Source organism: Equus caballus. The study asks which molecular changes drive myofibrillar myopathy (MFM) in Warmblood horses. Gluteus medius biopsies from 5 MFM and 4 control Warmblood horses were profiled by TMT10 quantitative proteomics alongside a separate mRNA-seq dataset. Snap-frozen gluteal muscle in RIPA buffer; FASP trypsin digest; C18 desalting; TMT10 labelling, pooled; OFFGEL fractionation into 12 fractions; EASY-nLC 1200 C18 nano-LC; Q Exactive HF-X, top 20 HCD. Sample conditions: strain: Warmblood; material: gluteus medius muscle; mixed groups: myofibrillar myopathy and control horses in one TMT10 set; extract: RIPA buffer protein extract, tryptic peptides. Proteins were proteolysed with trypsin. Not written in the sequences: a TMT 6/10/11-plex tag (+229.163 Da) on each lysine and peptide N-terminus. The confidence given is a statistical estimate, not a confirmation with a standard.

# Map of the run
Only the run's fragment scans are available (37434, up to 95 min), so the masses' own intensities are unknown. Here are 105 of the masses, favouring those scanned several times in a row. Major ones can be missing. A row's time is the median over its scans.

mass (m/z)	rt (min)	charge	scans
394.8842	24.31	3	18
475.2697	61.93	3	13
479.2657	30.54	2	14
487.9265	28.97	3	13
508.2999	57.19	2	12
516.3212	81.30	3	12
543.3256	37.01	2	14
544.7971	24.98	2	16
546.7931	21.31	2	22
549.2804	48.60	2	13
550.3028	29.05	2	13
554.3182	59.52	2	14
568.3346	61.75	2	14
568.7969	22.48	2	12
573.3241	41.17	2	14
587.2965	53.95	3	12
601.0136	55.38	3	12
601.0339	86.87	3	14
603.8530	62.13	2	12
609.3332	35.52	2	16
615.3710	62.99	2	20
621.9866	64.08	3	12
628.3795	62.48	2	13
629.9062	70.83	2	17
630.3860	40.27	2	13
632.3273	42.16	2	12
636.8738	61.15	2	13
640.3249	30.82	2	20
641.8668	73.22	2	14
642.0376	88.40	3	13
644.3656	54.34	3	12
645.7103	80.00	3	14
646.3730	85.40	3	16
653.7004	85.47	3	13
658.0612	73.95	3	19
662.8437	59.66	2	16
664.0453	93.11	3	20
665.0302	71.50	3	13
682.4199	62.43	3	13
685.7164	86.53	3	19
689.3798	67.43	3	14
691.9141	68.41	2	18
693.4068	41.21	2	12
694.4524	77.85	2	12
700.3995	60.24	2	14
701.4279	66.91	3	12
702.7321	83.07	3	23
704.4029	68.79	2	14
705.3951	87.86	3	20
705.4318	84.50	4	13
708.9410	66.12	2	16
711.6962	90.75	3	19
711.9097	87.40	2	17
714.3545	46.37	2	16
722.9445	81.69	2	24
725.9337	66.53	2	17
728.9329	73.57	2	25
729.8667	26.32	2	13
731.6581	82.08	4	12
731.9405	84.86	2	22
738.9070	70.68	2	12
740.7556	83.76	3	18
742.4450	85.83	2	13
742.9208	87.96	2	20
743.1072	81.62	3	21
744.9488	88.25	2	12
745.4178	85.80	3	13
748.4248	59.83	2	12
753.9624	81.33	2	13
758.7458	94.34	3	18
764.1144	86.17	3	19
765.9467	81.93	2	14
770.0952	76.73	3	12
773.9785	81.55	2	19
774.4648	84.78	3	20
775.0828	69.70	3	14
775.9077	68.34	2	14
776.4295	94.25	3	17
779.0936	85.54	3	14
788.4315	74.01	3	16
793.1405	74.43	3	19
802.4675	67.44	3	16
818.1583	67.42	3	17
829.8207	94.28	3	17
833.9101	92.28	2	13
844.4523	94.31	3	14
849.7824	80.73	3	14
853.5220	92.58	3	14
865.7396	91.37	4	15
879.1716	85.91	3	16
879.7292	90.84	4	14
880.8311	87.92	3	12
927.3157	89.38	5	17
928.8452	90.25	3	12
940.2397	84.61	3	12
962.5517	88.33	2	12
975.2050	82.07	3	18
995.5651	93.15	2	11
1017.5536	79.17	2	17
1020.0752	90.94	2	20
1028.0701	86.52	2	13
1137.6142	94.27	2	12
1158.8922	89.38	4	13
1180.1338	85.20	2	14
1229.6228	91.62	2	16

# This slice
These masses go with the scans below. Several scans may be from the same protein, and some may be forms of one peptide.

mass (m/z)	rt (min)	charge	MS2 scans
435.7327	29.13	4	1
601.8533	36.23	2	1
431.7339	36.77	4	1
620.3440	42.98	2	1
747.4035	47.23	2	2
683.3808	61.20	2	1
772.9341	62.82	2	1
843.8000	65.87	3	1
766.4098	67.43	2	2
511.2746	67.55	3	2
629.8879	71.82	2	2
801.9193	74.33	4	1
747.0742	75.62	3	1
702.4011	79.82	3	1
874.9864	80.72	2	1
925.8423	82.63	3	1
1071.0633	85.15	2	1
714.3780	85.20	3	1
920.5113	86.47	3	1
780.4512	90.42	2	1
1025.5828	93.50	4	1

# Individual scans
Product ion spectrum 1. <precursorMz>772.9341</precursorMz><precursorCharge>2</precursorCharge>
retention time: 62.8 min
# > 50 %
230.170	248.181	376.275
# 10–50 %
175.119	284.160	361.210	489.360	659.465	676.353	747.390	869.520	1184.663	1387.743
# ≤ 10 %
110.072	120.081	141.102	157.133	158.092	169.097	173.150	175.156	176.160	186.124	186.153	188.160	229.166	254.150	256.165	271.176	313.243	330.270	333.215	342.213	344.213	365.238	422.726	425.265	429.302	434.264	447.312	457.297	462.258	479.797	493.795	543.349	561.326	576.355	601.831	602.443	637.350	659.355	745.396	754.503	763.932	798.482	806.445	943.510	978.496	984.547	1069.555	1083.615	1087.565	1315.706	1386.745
Fragment annotation: 175.12 y1; 798.48 y8; 869.52 y9; 984.55 y10; 1083.62 y11; 1184.66 y12; 361.21 b1; 462.26 b2; 561.33 b3; 676.35 b4; 747.39 b5; 943.51 b7; 1087.57 b9; 158.09 y1-NH3; 271.18 y2-NH3; 342.21 y3-NH3; 1069.56 b9-H2O; 333.22 a1; 434.26 a2; 763.93 precursor-H2O^2+; 254.15 internal PVG; 230.17 tag ion
Peptide call: MTVDAPVGSVALR
Estimated probability: 0.99
Source protein: Regucalcin (RGN, A0A9L0TQU8)

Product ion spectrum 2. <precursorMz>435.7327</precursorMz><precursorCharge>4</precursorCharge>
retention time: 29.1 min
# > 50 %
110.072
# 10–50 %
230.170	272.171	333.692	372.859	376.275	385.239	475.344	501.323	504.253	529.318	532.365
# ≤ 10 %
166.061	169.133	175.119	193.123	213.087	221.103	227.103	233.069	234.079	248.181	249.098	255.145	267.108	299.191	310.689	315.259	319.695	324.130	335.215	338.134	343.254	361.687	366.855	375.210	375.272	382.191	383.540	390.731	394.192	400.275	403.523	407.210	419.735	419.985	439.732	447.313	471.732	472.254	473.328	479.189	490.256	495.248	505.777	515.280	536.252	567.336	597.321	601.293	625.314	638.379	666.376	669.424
Fragment annotation: 376.28 y1; 475.34 y2; 532.37 y3; 669.42 y4; 335.22 y4^2+; 343.25 b1; 400.28 b2; 529.32 b3; 666.38 b4; 333.69 b4^2+; 407.21 b5^2+; 471.73 b6^2+; 536.25 b7^2+; 403.52 b8^3+; 390.73 y5-H2O^2+; 315.26 a1; 501.32 a3; 638.38 a4; 419.74 precursor-CH4SO^4+; 249.10 internal EH-H2O; 267.11 internal EH; 324.13 internal GEH; 110.07 immonium H; 230.17 tag ion; 419.99 precursor-CH4SO^4+ isotope
Peptide call: IGEHM[Oxidation]EEHGVK
Estimated probability: 0.99
Source protein: Thioredoxin reductase 1, cytoplasmic (TXNRD1, A0A9L0S254)

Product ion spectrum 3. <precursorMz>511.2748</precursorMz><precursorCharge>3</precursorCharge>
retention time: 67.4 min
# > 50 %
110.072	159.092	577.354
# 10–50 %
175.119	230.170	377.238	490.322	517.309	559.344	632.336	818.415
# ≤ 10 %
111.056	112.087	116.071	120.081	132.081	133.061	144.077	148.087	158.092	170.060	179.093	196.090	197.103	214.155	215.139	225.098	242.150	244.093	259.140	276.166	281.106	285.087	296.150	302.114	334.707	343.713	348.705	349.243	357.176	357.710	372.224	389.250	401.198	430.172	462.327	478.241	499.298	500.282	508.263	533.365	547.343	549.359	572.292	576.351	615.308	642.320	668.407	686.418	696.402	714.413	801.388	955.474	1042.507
Fragment annotation: 175.12 y1; 276.17 y2; 389.25 y3; 517.31 y4; 632.34 y5; 818.42 y6; 955.47 y7; 478.24 y7^2+; 1042.51 y8; 377.24 b1; 490.32 b2; 577.35 b3; 714.41 b4; 357.71 b4^2+; 508.26 b6^2+; 572.29 b7^2+; 158.09 y1-NH3; 259.14 y2-NH3; 372.22 y3-NH3; 499.30 y4-H2O; 500.28 y4-NH3; 615.31 y5-NH3; 801.39 y6-NH3; 401.20 y6-NH3^2+; 559.34 b3-H2O; 696.40 b4-H2O; 348.71 b4-H2O^2+; 349.24 a1; 462.33 a2; 549.36 a3; 686.42 a4; 197.10 internal SH-CO; 214.16 internal QL-CO; 215.14 internal LT; 225.10 internal SH; 242.15 internal QL; 244.09 internal DQ; 302.11 internal WD; 357.18 internal DQL; 430.17 internal WDQ; 110.07 immonium H; 112.09 immonium R-NH3; 120.08 immonium F; 159.09 immonium W; 230.17 tag ion
Peptide call: FLSHWDQLTR
Estimated probability: 0.99
Source protein: Enoyl-CoA hydratase, mitochondrial (ECHS1, F6QV70)

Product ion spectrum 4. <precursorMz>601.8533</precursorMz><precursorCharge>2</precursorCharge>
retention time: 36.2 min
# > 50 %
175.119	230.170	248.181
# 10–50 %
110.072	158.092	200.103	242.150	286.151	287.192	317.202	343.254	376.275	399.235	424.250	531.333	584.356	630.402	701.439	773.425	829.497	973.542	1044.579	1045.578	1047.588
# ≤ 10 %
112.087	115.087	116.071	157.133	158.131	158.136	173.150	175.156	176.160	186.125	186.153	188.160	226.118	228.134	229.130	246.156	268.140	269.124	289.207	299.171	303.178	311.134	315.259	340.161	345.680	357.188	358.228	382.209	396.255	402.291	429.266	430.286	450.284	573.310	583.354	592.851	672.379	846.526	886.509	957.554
Fragment annotation: 175.12 y1; 246.16 y2; 573.31 y5; 672.38 y6; 773.43 y7; 886.51 y8; 317.20 b1; 430.29 b2; 531.33 b3; 630.40 b4; 701.44 b5; 829.50 b6; 957.55 b7; 158.09 y1-NH3; 229.13 y2-NH3; 357.19 y3-NH3; 289.21 a1; 402.29 a2; 592.85 precursor-H2O^2+; 299.17 internal VAQ; 112.09 immonium R-NH3; 230.17 tag ion
Peptide call: SLTVAQQAR
Estimated probability: 0.99
Source protein: Myotubularin-related protein 9 (MTMR9, F7CCR9)

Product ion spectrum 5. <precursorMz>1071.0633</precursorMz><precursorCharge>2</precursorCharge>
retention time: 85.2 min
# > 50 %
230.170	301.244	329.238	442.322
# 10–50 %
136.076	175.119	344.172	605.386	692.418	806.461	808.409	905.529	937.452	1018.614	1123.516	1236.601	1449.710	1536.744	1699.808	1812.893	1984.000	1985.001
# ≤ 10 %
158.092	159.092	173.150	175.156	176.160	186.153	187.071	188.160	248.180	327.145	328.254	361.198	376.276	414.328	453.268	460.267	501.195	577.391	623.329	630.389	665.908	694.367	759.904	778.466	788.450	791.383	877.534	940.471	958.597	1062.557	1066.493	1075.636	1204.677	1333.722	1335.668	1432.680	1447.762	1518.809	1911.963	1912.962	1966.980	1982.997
Fragment annotation: 175.12 y1; 361.20 y2; 460.27 y3; 623.33 y4; 694.37 y5; 808.41 y6; 937.45 y7; 1066.49 y8; 1123.52 y9; 1236.60 y10; 1335.67 y11; 1449.71 y12; 1536.74 y13; 1699.81 y14; 1812.89 y15; 329.24 b1; 442.32 b2; 605.39 b3; 692.42 b4; 806.46 b5; 905.53 b6; 1018.61 b7; 1075.64 b8; 1204.68 b9; 1333.72 b10; 1447.76 b11; 1518.81 b12; 158.09 y1-NH3; 344.17 y2-NH3; 791.38 y6-NH3; 1432.68 y12-NH3; 788.45 b5-H2O; 301.24 a1; 414.33 a2; 577.39 a3; 778.47 a5; 877.53 a6; 1062.56 precursor-NH3^2+; 187.07 internal GE; 136.08 immonium Y; 159.09 immonium W; 230.17 tag ion
Peptide call: VLYSNVLGEENAYVWR
Estimated probability: 0.99
Source protein: Solute carrier family 25 member 3 (SLC25A3, F7D0U2)

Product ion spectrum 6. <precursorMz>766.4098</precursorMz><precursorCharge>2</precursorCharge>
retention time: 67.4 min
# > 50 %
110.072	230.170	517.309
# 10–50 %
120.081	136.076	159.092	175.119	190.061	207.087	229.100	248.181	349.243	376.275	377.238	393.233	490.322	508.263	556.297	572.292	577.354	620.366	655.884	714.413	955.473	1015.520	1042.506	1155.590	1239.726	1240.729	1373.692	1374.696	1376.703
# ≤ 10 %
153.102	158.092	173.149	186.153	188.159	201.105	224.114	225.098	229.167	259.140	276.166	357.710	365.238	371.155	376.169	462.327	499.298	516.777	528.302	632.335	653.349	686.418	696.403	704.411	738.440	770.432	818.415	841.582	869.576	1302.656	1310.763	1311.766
Same neutral mass as scan 3, in a different charge state and at about the same time. Shared peaks include scan 3's b7^2+, y1, y2, y4, y5, y6, y7 and y8.
Fragment annotation: 175.12 y1; 276.17 y2; 517.31 y4; 632.34 y5; 818.42 y6; 955.47 y7; 1042.51 y8; 1155.59 y9; 377.24 b1; 490.32 b2; 577.35 b3; 714.41 b4; 1015.52 b6; 508.26 b6^2+; 572.29 b7^2+; 158.09 y1-NH3; 259.14 y2-NH3; 499.30 y4-H2O; 696.40 b4-H2O; 349.24 a1; 462.33 a2; 686.42 a4; 207.09 internal SH-H2O; 225.10 internal SH; 110.07 immonium H; 120.08 immonium F; 159.09 immonium W; 230.17 tag ion
Peptide call: FLSHWDQLTR
Estimated probability: 0.99
Source protein: Enoyl-CoA hydratase, mitochondrial (ECHS1, F6QV70)

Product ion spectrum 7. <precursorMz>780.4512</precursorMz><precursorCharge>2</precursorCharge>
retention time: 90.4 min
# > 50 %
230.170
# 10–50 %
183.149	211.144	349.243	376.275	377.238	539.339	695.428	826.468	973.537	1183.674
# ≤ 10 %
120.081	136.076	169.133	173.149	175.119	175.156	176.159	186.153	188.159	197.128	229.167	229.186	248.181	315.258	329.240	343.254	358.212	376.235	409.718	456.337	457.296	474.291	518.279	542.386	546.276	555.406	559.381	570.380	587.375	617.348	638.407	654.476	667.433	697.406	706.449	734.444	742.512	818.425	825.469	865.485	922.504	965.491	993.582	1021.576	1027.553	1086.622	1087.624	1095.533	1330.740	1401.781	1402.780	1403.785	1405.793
Fragment annotation: 376.28 y1; 697.41 y4; 826.47 y5; 1183.67 y6; 734.44 b2; 706.45 a2; 136.08 immonium Y; 230.17 tag ion
Peptide call: M[Oxidation]KEYASK
Estimated probability: 0.90
Source protein: Dmx like 2 (DMXL2, A0A3Q2HHX2)

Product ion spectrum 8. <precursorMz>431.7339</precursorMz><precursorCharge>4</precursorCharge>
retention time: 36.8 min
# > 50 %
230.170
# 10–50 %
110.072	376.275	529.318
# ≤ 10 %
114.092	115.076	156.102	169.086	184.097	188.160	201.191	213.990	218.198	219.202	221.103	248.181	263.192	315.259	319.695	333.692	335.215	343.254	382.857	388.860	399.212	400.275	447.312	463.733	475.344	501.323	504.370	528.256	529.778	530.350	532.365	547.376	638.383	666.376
Against scan 2, this peptide measures about 16.00 Da lighter. Shared peaks include scan 2's b2, b3, b4, b4^2+, y1, y2, y3 and y4^2+. Shifted by that mass, divided by the ion's charge: scan 2's b5^2+ to 399.21, b6^2+ to 463.73, b7^2+ to 528.26.
Fragment annotation: 376.28 y1; 475.34 y2; 532.37 y3; 335.22 y4^2+; 529.78 y7^2+; 343.25 b1; 400.28 b2; 529.32 b3; 666.38 b4; 333.69 b4^2+; 399.21 b5^2+; 463.73 b6^2+; 528.26 b7^2+; 315.26 a1; 501.32 a3; 638.38 a4; 110.07 immonium H; 230.17 tag ion
Peptide call: IGEHMEEHGVK
Estimated probability: 0.99
Source protein: Thioredoxin reductase 1, cytoplasmic (TXNRD1, A0A9L0S254)

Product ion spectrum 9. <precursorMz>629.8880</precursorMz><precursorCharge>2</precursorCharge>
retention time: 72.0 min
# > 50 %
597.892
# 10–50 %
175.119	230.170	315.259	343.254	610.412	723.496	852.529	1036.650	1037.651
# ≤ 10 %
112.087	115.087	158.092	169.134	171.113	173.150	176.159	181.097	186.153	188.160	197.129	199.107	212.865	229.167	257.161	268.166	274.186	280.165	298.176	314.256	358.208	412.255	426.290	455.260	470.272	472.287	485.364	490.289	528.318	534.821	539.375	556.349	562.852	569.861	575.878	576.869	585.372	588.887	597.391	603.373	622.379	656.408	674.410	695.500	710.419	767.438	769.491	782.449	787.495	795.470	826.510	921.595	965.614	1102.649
Fragment annotation: 175.12 y1; 274.19 y2; 472.29 y4; 585.37 y5; 656.41 y6; 769.49 y7; 343.25 b1; 490.29 b2; 603.37 b3; 674.41 b4; 787.50 b5; 158.09 y1-NH3; 257.16 y2-NH3; 358.21 y3-NH3; 455.26 y4-NH3; 852.53 y8-CH4SO; 426.29 b2-CH4SO; 539.38 b3-CH4SO; 610.41 b4-CH4SO; 723.50 b5-CH4SO; 921.60 b7-CH4SO; 315.26 a1; 597.89 precursor-CH4SO^2+; 280.17 internal PTV-H2O; 298.18 internal PTV; 112.09 immonium R-NH3; 230.17 tag ion
Peptide call: IM[Oxidation]LALPTVR
Estimated probability: 0.99
Source protein: Protein phosphatase 1 regulatory subunit 7 (PPP1R7, F7AYA6)

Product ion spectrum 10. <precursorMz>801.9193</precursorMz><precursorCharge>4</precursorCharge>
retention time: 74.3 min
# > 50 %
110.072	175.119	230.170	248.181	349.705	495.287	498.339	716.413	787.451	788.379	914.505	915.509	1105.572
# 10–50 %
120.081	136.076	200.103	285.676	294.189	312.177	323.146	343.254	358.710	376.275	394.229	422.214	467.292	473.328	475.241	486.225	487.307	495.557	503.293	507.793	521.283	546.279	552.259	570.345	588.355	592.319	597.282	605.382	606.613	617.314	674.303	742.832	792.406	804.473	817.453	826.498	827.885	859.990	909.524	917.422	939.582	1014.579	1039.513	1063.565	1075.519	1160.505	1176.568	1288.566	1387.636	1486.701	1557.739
Fragment annotation: 175.12 y1; 312.18 y2; 475.24 y3; 546.28 y4; 617.31 y5; 788.38 y7; 917.42 y8; 1160.51 y10; 1288.57 y11; 1387.64 y12; 1486.70 y13; 1557.74 y14; 1039.51 y19^2+; 343.25 b1; 487.31 b3; 588.36 b4; 716.41 b5; 787.45 b6; 915.51 b7; 1014.58 b8; 859.99 b15^2+; 909.52 b16^2+; 570.35 b4-H2O; 200.10 internal QA; 323.15 internal NHA; 422.21 internal VNHA; 110.07 immonium H; 136.08 immonium Y; 230.17 tag ion
Peptide call: LSGTQAQVLGLVNHAVVQNEEGNAAYHR
Estimated probability: 0.99
Source protein: Enoyl-CoA hydratase domain containing 2 (ECHDC2, F7ALV9)

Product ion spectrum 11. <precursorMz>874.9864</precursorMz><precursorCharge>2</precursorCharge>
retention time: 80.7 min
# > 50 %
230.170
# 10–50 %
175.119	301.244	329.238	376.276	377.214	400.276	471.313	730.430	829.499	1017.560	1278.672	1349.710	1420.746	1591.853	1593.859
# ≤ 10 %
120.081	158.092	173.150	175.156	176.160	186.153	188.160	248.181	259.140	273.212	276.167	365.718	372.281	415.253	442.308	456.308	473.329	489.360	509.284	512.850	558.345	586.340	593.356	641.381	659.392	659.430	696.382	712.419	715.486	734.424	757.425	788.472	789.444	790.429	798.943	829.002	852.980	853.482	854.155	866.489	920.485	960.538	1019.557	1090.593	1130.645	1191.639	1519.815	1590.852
Fragment annotation: 175.12 y1; 276.17 y2; 377.21 y3; 789.44 y7; 920.49 y8; 1019.56 y9; 1090.59 y10; 1191.64 y11; 1278.67 y12; 1349.71 y13; 1420.75 y14; 329.24 b1; 400.28 b2; 471.31 b3; 558.35 b4; 659.39 b5; 730.43 b6; 829.50 b7; 960.54 b8; 1017.56 b9; 1130.65 b10; 158.09 y1-NH3; 259.14 y2-NH3; 641.38 b5-H2O; 712.42 b6-H2O; 301.24 a1; 372.28 a2; 230.17 tag ion
Peptide call: VAASTAVMGLIETTR
Estimated probability: 0.99
Source protein: Enoyl-CoA hydratase domain containing 2 (ECHDC2, F7ALV9)

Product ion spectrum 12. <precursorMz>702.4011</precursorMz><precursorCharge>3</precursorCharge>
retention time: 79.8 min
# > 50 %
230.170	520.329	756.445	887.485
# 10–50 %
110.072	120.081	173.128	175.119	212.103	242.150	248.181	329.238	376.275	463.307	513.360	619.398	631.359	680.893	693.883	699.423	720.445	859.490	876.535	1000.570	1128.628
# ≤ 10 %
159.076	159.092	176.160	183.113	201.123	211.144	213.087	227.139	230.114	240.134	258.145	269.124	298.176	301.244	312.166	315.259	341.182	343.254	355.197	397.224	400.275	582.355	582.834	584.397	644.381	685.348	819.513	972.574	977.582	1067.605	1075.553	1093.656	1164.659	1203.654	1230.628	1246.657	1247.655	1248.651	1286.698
Fragment annotation: 376.28 y1; 463.31 y2; 520.33 y3; 619.40 y4; 720.45 y5; 819.51 y6; 876.54 y7; 977.58 y8; 343.25 b1; 400.28 b2; 513.36 b3; 584.40 b4; 699.42 b5; 756.45 b6; 887.49 b7; 1000.57 b8; 1128.63 b9; 1286.70 b11; 315.26 a1; 859.49 a7; 972.57 a8; 159.08 internal TG; 173.13 internal VT-CO; 183.11 internal VT-H2O; 201.12 internal VT; 212.10 internal QT-H2O; 230.11 internal QT; 240.13 internal TGV-H2O; 242.15 internal LQ; 258.15 internal TGV; 230.17 tag ion
Peptide call: LGIADGMLQTGVTVGSK
Estimated probability: 0.99
Source protein: NAD(P)H oxidoreductase RTN4IP1, mitochondrial (RTN4IP1, A0A3Q2KSF6)

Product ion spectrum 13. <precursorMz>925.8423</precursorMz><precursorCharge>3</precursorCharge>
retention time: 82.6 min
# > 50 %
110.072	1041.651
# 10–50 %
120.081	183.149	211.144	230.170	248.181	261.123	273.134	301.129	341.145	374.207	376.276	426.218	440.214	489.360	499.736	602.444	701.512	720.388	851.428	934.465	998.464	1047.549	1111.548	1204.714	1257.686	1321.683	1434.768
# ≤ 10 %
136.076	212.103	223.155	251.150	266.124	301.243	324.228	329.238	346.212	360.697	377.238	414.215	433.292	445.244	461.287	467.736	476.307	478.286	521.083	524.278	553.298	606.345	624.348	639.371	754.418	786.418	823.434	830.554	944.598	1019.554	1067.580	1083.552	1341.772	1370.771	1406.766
Fragment annotation: 376.28 y1; 489.36 y2; 602.44 y3; 701.51 y4; 830.55 y5; 944.60 y6; 1041.65 y7; 1204.71 y8; 1341.77 y9; 377.24 b1; 478.29 b2; 606.35 b3; 720.39 b4; 851.43 b5; 998.46 b6; 1111.55 b7; 1321.68 b9; 1434.77 b10; 786.42 b11^2+; 934.47 b6-CH4SO; 1047.55 b7-CH4SO; 1257.69 b9-CH4SO; 1370.77 b10-CH4SO; 823.43 a5; 1083.55 a7; 1406.77 a10; 183.15 internal IP-CO; 211.14 internal IP; 212.10 internal PN; 223.16 internal IH-CO; 251.15 internal IH; 261.12 internal M[Oxidation]I; 273.13 internal HY-CO; 301.13 internal HY; 324.23 internal IPI; 341.15 internal PNE; 414.22 internal IHY; 440.21 internal PNEV; 461.29 internal PIIH; 553.30 internal PNEVI; 624.35 internal PIIHY; 110.07 immonium H; 120.08 immonium F; 136.08 immonium Y; 230.17 tag ion
Peptide call: FTQNMM[Oxidation]IPIIHYPNEVIIK
Estimated probability: 0.98
Source protein: NAD(P)H oxidoreductase RTN4IP1, mitochondrial (RTN4IP1, A0A3Q2KSF6)

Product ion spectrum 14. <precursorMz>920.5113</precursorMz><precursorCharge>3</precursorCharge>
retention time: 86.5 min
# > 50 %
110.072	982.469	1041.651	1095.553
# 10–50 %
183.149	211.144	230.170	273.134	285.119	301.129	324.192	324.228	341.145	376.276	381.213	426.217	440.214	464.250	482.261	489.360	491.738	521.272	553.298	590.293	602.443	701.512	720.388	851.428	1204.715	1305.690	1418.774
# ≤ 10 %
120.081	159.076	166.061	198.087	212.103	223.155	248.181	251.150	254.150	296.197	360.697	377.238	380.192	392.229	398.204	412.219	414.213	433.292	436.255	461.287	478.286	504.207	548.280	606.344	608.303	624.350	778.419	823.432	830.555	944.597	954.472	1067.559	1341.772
Relative to scan 13, the neutral mass is about 15.99 Da lighter. Shared peaks include scan 13's y2, y3, y4, y5, y6, y7, y8 and y9. Shifted by that mass, divided by the ion's charge: that scan's b6 to 982.47, b7 to 1095.55, b9 to 1305.69, b10 to 1418.77, b11^2+ to 778.42.
Fragment annotation: 376.28 y1; 489.36 y2; 602.44 y3; 701.51 y4; 830.56 y5; 944.60 y6; 1041.65 y7; 1204.72 y8; 1341.77 y9; 377.24 b1; 478.29 b2; 606.34 b3; 720.39 b4; 851.43 b5; 982.47 b6; 1095.55 b7; 1305.69 b9; 1418.77 b10; 778.42 b11^2+; 823.43 a5; 954.47 a6; 1067.56 a7; 183.15 internal IP-CO; 211.14 internal IP; 212.10 internal PN; 223.16 internal IH-CO; 251.15 internal IH; 273.13 internal HY-CO; 301.13 internal HY; 324.23 internal IPI; 341.15 internal PNE; 414.21 internal IHY; 440.21 internal PNEV; 461.29 internal PIIH; 504.21 internal YPNE; 553.30 internal PNEVI; 624.35 internal PIIHY; 110.07 immonium H; 120.08 immonium F; 230.17 tag ion
Peptide call: FTQNMMIPIIHYPNEVIIK
Estimated probability: 0.99
Source protein: NAD(P)H oxidoreductase RTN4IP1, mitochondrial (RTN4IP1, A0A3Q2KSF6)

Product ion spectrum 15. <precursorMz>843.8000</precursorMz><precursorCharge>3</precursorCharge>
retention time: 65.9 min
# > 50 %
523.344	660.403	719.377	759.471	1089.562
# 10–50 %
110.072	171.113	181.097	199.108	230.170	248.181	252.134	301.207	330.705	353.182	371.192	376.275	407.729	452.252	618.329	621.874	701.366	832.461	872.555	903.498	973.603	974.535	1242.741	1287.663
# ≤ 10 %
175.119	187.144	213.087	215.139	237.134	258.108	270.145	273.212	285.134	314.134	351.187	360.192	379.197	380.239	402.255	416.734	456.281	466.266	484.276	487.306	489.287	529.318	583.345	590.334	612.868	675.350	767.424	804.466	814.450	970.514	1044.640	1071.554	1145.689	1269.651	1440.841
Fragment annotation: 376.28 y1; 523.34 y2; 660.40 y3; 330.71 y3^2+; 759.47 y4; 380.24 y4^2+; 872.56 y5; 973.60 y6; 487.31 y6^2+; 1044.64 y7; 1145.69 y8; 1242.74 y9; 621.87 y9^2+; 1440.84 y11; 301.21 b1; 402.26 b2; 489.29 b3; 618.33 b4; 719.38 b5; 832.46 b6; 903.50 b7; 974.54 b8; 1089.56 b9; 1287.66 b11; 612.87 y9-H2O^2+; 701.37 b5-H2O; 814.45 b6-H2O; 1071.55 b9-H2O; 1269.65 b11-H2O; 273.21 a1; 590.33 a4; 804.47 a6; 171.11 internal PT-CO; 181.10 internal PT-H2O; 187.14 internal TL-CO; 199.11 internal PT; 213.09 internal DP; 215.14 internal TL; 237.13 internal VH; 252.13 internal PTA-H2O; 258.11 internal AAD; 270.15 internal PTA; 285.13 internal HF; 314.13 internal DPT; 371.19 internal LAAD; 484.28 internal PTATI; 583.35 internal PTATIV; 110.07 immonium H; 230.17 tag ion
Peptide call: ATSETLAADPTPTATIVHFK
Estimated probability: 0.99
Source protein: Tensin 1 (TNS1, A0A3Q2H7S4)

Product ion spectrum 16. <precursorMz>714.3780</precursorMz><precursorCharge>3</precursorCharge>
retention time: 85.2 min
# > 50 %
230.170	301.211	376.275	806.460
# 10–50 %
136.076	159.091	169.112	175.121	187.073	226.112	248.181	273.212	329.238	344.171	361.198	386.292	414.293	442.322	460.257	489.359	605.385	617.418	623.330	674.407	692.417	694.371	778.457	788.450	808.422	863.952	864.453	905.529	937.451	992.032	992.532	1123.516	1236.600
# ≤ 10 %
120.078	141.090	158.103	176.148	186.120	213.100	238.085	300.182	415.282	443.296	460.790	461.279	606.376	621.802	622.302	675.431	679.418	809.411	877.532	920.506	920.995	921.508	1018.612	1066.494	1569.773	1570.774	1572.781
Same neutral mass as scan 5, at another charge and at about the same time. The peaks in common include scan 5's y1, y2, y4, y5, y7, y8, y9 and y10.
Fragment annotation: 175.12 y1; 361.20 y2; 623.33 y4; 694.37 y5; 937.45 y7; 1066.49 y8; 1123.52 y9; 1236.60 y10; 329.24 b1; 442.32 b2; 605.39 b3; 692.42 b4; 806.46 b5; 905.53 b6; 1018.61 b7; 344.17 y2-NH3; 674.41 b4-H2O; 788.45 b5-H2O; 778.46 a5; 877.53 a6; 187.07 internal GE; 136.08 immonium Y; 159.09 immonium W; 230.17 tag ion
Peptide call: VLYSNVLGEENAYVWR
Estimated probability: 0.99
Source protein: Solute carrier family 25 member 3 (SLC25A3, F7D0U2)

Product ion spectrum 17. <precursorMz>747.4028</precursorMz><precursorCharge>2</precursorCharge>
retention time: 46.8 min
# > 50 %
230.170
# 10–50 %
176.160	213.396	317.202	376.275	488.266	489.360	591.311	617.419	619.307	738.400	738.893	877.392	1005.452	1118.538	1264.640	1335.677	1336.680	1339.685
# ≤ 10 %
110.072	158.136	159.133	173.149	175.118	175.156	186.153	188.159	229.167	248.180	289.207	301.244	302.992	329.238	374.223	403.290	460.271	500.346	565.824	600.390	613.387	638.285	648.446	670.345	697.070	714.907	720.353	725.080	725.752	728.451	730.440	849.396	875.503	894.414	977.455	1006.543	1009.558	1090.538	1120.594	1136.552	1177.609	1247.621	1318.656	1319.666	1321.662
Fragment annotation: 376.28 y1; 489.36 y2; 617.42 y3; 875.50 y5; 1006.54 y6; 1120.59 y7; 1177.61 y8; 317.20 b1; 374.22 b2; 488.27 b3; 619.31 b4; 877.39 b6; 1005.45 b7; 1118.54 b8; 600.39 y3-NH3; 728.45 y4-H2O; 289.21 a1; 460.27 a3; 591.31 a4; 849.40 a6; 977.46 a7; 1090.54 a8; 738.40 precursor-H2O^2+; 738.89 precursor-NH3^2+; 230.17 tag ion
Peptide call: SGNMEEQLK
Estimated probability: 0.99
Source protein: NAD(P)H oxidoreductase RTN4IP1, mitochondrial (RTN4IP1, A0A3Q2KSF6)

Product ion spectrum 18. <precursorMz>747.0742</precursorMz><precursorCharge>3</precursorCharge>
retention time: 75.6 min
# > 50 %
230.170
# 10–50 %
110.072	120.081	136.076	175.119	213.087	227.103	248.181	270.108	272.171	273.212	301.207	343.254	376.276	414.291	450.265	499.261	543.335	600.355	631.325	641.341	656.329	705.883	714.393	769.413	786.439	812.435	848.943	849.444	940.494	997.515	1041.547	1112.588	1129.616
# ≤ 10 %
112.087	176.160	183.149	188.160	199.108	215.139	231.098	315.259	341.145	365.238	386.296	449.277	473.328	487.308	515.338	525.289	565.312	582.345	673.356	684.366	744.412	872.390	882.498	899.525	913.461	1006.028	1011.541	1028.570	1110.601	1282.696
Fragment annotation: 175.12 y1; 272.17 y2; 673.36 y5; 786.44 y6; 899.53 y7; 450.27 y7^2+; 1028.57 y8; 1129.62 y9; 565.31 y9^2+; 714.39 y12^2+; 848.94 y15^2+; 913.46 y16^2+; 301.21 b1; 414.29 b2; 543.34 b3; 600.36 b4; 812.44 b6; 940.49 b7; 997.52 b8; 1110.60 b9; 525.29 y4-NH3; 656.33 y5-NH3; 769.41 y6-NH3; 882.50 y7-NH3; 1011.54 y8-NH3; 1112.59 y9-NH3; 1282.70 y11-NH3; 705.88 y12-NH3^2+; 582.35 b4-H2O; 273.21 a1; 386.30 a2; 515.34 a3; 213.09 internal PD; 215.14 internal IT; 231.10 internal TE; 270.11 internal GPD; 341.15 internal PDQ; 112.09 immonium R-NH3; 230.17 tag ion; 849.44 y15^2+ isotope
Peptide call: ALEGPDQGITEILMNRPR
Estimated probability: 0.99
Source protein: Enoyl-CoA hydratase domain containing 2 (ECHDC2, F7ALV9)

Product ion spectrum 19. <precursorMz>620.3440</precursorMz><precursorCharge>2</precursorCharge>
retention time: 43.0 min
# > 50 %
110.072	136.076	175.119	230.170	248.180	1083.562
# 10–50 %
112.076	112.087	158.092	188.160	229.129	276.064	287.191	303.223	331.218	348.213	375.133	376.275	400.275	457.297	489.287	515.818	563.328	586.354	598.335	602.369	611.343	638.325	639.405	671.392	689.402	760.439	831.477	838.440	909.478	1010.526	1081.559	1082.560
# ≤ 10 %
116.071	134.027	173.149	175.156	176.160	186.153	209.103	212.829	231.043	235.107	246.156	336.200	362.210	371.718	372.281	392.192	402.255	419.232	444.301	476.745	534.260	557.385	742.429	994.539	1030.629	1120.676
Fragment annotation: 175.12 y1; 246.16 y2; 638.33 y6; 838.44 y8; 909.48 y9; 331.22 b1; 402.26 b2; 489.29 b3; 602.37 b4; 689.40 b5; 760.44 b6; 831.48 b7; 994.54 b8; 158.09 y1-NH3; 229.13 y2-NH3; 392.19 y3-NH3; 671.39 b5-H2O; 742.43 b6-H2O; 303.22 a1; 611.34 precursor-H2O^2+; 112.09 immonium R-NH3; 136.08 immonium Y; 230.17 tag ion
Peptide call: TASLSAAYAR
Estimated probability: 0.99
Source protein: Transmembrane protein 177 (TMEM177, F6QK19)

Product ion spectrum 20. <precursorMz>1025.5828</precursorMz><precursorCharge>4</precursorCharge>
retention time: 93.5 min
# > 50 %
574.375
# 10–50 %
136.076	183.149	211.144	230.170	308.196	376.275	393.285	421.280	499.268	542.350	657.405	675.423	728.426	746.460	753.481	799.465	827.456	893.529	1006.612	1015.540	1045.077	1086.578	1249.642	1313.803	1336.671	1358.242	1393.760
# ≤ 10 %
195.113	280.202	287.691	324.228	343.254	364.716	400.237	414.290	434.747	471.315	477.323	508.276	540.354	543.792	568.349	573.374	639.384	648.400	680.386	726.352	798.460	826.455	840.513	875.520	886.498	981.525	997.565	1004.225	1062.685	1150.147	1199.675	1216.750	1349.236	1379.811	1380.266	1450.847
Fragment annotation: 376.28 y1; 477.32 y2; 574.38 y3; 287.69 y3^2+; 675.42 y4; 746.46 y5; 893.53 y6; 1006.61 y7; 1216.75 y9; 1313.80 y10; 657.41 y10^2+; 343.25 b1; 414.29 b2; 471.32 b3; 542.35 b4; 728.43 b5; 799.47 b6; 886.50 b7; 1015.54 b8; 1086.58 b9; 1249.64 b10; 1336.67 b11; 1045.08 b16^2+; 1150.15 b18^2+; 1199.68 b19^2+; 1358.24 b22^2+; 1393.76 b23^2+; 875.52 y6-H2O; 648.40 y10-H2O^2+; 1349.24 b22-H2O^2+; 183.15 internal PL-CO; 195.11 internal PP; 211.14 internal PL; 308.20 internal PPI; 324.23 internal PII; 421.28 internal PPII; 568.35 internal PPIIF; 639.38 internal PPIIFA; 753.48 internal PQGLK; 136.08 immonium Y; 230.17 tag ion
Peptide call: LAGAWASEAYSPQGLKPLVSTEAPPIIFATPTK
Estimated probability: 0.99
Source protein: Cytochrome c oxidase subunit 7A2-like, mitochondrial (K9K1Y7)

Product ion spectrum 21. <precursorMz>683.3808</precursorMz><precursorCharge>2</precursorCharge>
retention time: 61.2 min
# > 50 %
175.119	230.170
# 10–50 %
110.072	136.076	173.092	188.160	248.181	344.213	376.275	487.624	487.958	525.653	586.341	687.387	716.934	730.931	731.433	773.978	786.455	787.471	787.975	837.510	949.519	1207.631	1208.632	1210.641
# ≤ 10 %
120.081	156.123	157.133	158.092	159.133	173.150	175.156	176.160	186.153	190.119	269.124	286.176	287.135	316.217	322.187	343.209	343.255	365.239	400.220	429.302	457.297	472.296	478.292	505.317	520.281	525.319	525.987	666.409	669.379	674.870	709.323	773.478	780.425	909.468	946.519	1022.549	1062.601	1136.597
Fragment annotation: 175.12 y1; 780.43 y6; 909.47 y7; 1022.55 y8; 344.21 b1; 457.30 b2; 586.34 b3; 687.39 b4; 786.46 b5; 949.52 b6; 1062.60 b7; 158.09 y1-NH3; 287.14 y2-NH3; 400.22 y3-NH3; 669.38 b4-H2O; 316.22 a1; 429.30 a2; 674.87 precursor-NH3^2+; 136.08 immonium Y; 230.17 tag ion; 787.47 b5 isotope
Peptide call: NLETVYLER
Estimated probability: 0.99
Source protein: Protein phosphatase 1 regulatory subunit 7 (PPP1R7, F7AYA6)

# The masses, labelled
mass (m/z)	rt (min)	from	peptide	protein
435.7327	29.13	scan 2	IGEHM[Oxidation]EEHGVK	TXNRD1
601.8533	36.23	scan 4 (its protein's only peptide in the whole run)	SLTVAQQAR	MTMR9 (rests on one peptide)
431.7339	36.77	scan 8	IGEHMEEHGVK	TXNRD1
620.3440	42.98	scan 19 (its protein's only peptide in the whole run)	TASLSAAYAR	TMEM177 (rests on one peptide)
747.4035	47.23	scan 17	SGNMEEQLK	RTN4IP1
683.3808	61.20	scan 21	NLETVYLER	PPP1R7
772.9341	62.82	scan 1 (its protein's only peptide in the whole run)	MTVDAPVGSVALR	RGN (rests on one peptide)
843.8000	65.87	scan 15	ATSETLAADPTPTATIVHFK	TNS1
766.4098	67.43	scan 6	FLSHWDQLTR	ECHS1
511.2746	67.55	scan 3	FLSHWDQLTR	ECHS1
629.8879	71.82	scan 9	IM[Oxidation]LALPTVR	PPP1R7
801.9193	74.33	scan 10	LSGTQAQVLGLVNHAVVQNEEGNAAYHR	ECHDC2
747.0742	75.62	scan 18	ALEGPDQGITEILMNRPR	ECHDC2
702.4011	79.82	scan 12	LGIADGMLQTGVTVGSK	RTN4IP1
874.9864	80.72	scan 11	VAASTAVMGLIETTR	ECHDC2
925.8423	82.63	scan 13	FTQNMM[Oxidation]IPIIHYPNEVIIK	RTN4IP1
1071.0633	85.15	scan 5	VLYSNVLGEENAYVWR	SLC25A3
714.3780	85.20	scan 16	VLYSNVLGEENAYVWR	SLC25A3
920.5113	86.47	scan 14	FTQNMMIPIIHYPNEVIIK	RTN4IP1
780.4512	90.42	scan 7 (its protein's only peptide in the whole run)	M[Oxidation]KEYASK	DMXL2 (rests on one peptide)
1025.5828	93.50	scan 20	LAGAWASEAYSPQGLKPLVSTEAPPIIFATPTK	Cytochrome c oxidase subunit 7A2-like, mitochondrial (K9K1Y7)

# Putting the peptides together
- Scans 9 and 21: 2 peptides of Protein phosphatase 1 regulatory subunit 7 (PPP1R7, F7AYA6). These scans cover residues 322-330 and 343-351 of its 401 residues.
- Scans 10, 11 and 18: 3 peptides of Enoyl-CoA hydratase domain containing 2 (ECHDC2, F7ALV9). These scans cover residues 38-55, 155-169 and 200-227 of its 304 residues.
- Scans 12, 13, 14 and 17: 3 peptides of NAD(P)H oxidoreductase RTN4IP1, mitochondrial (RTN4IP1, A0A3Q2KSF6). These scans cover residues 59-77, 257-265 and 311-327 of its 397 residues.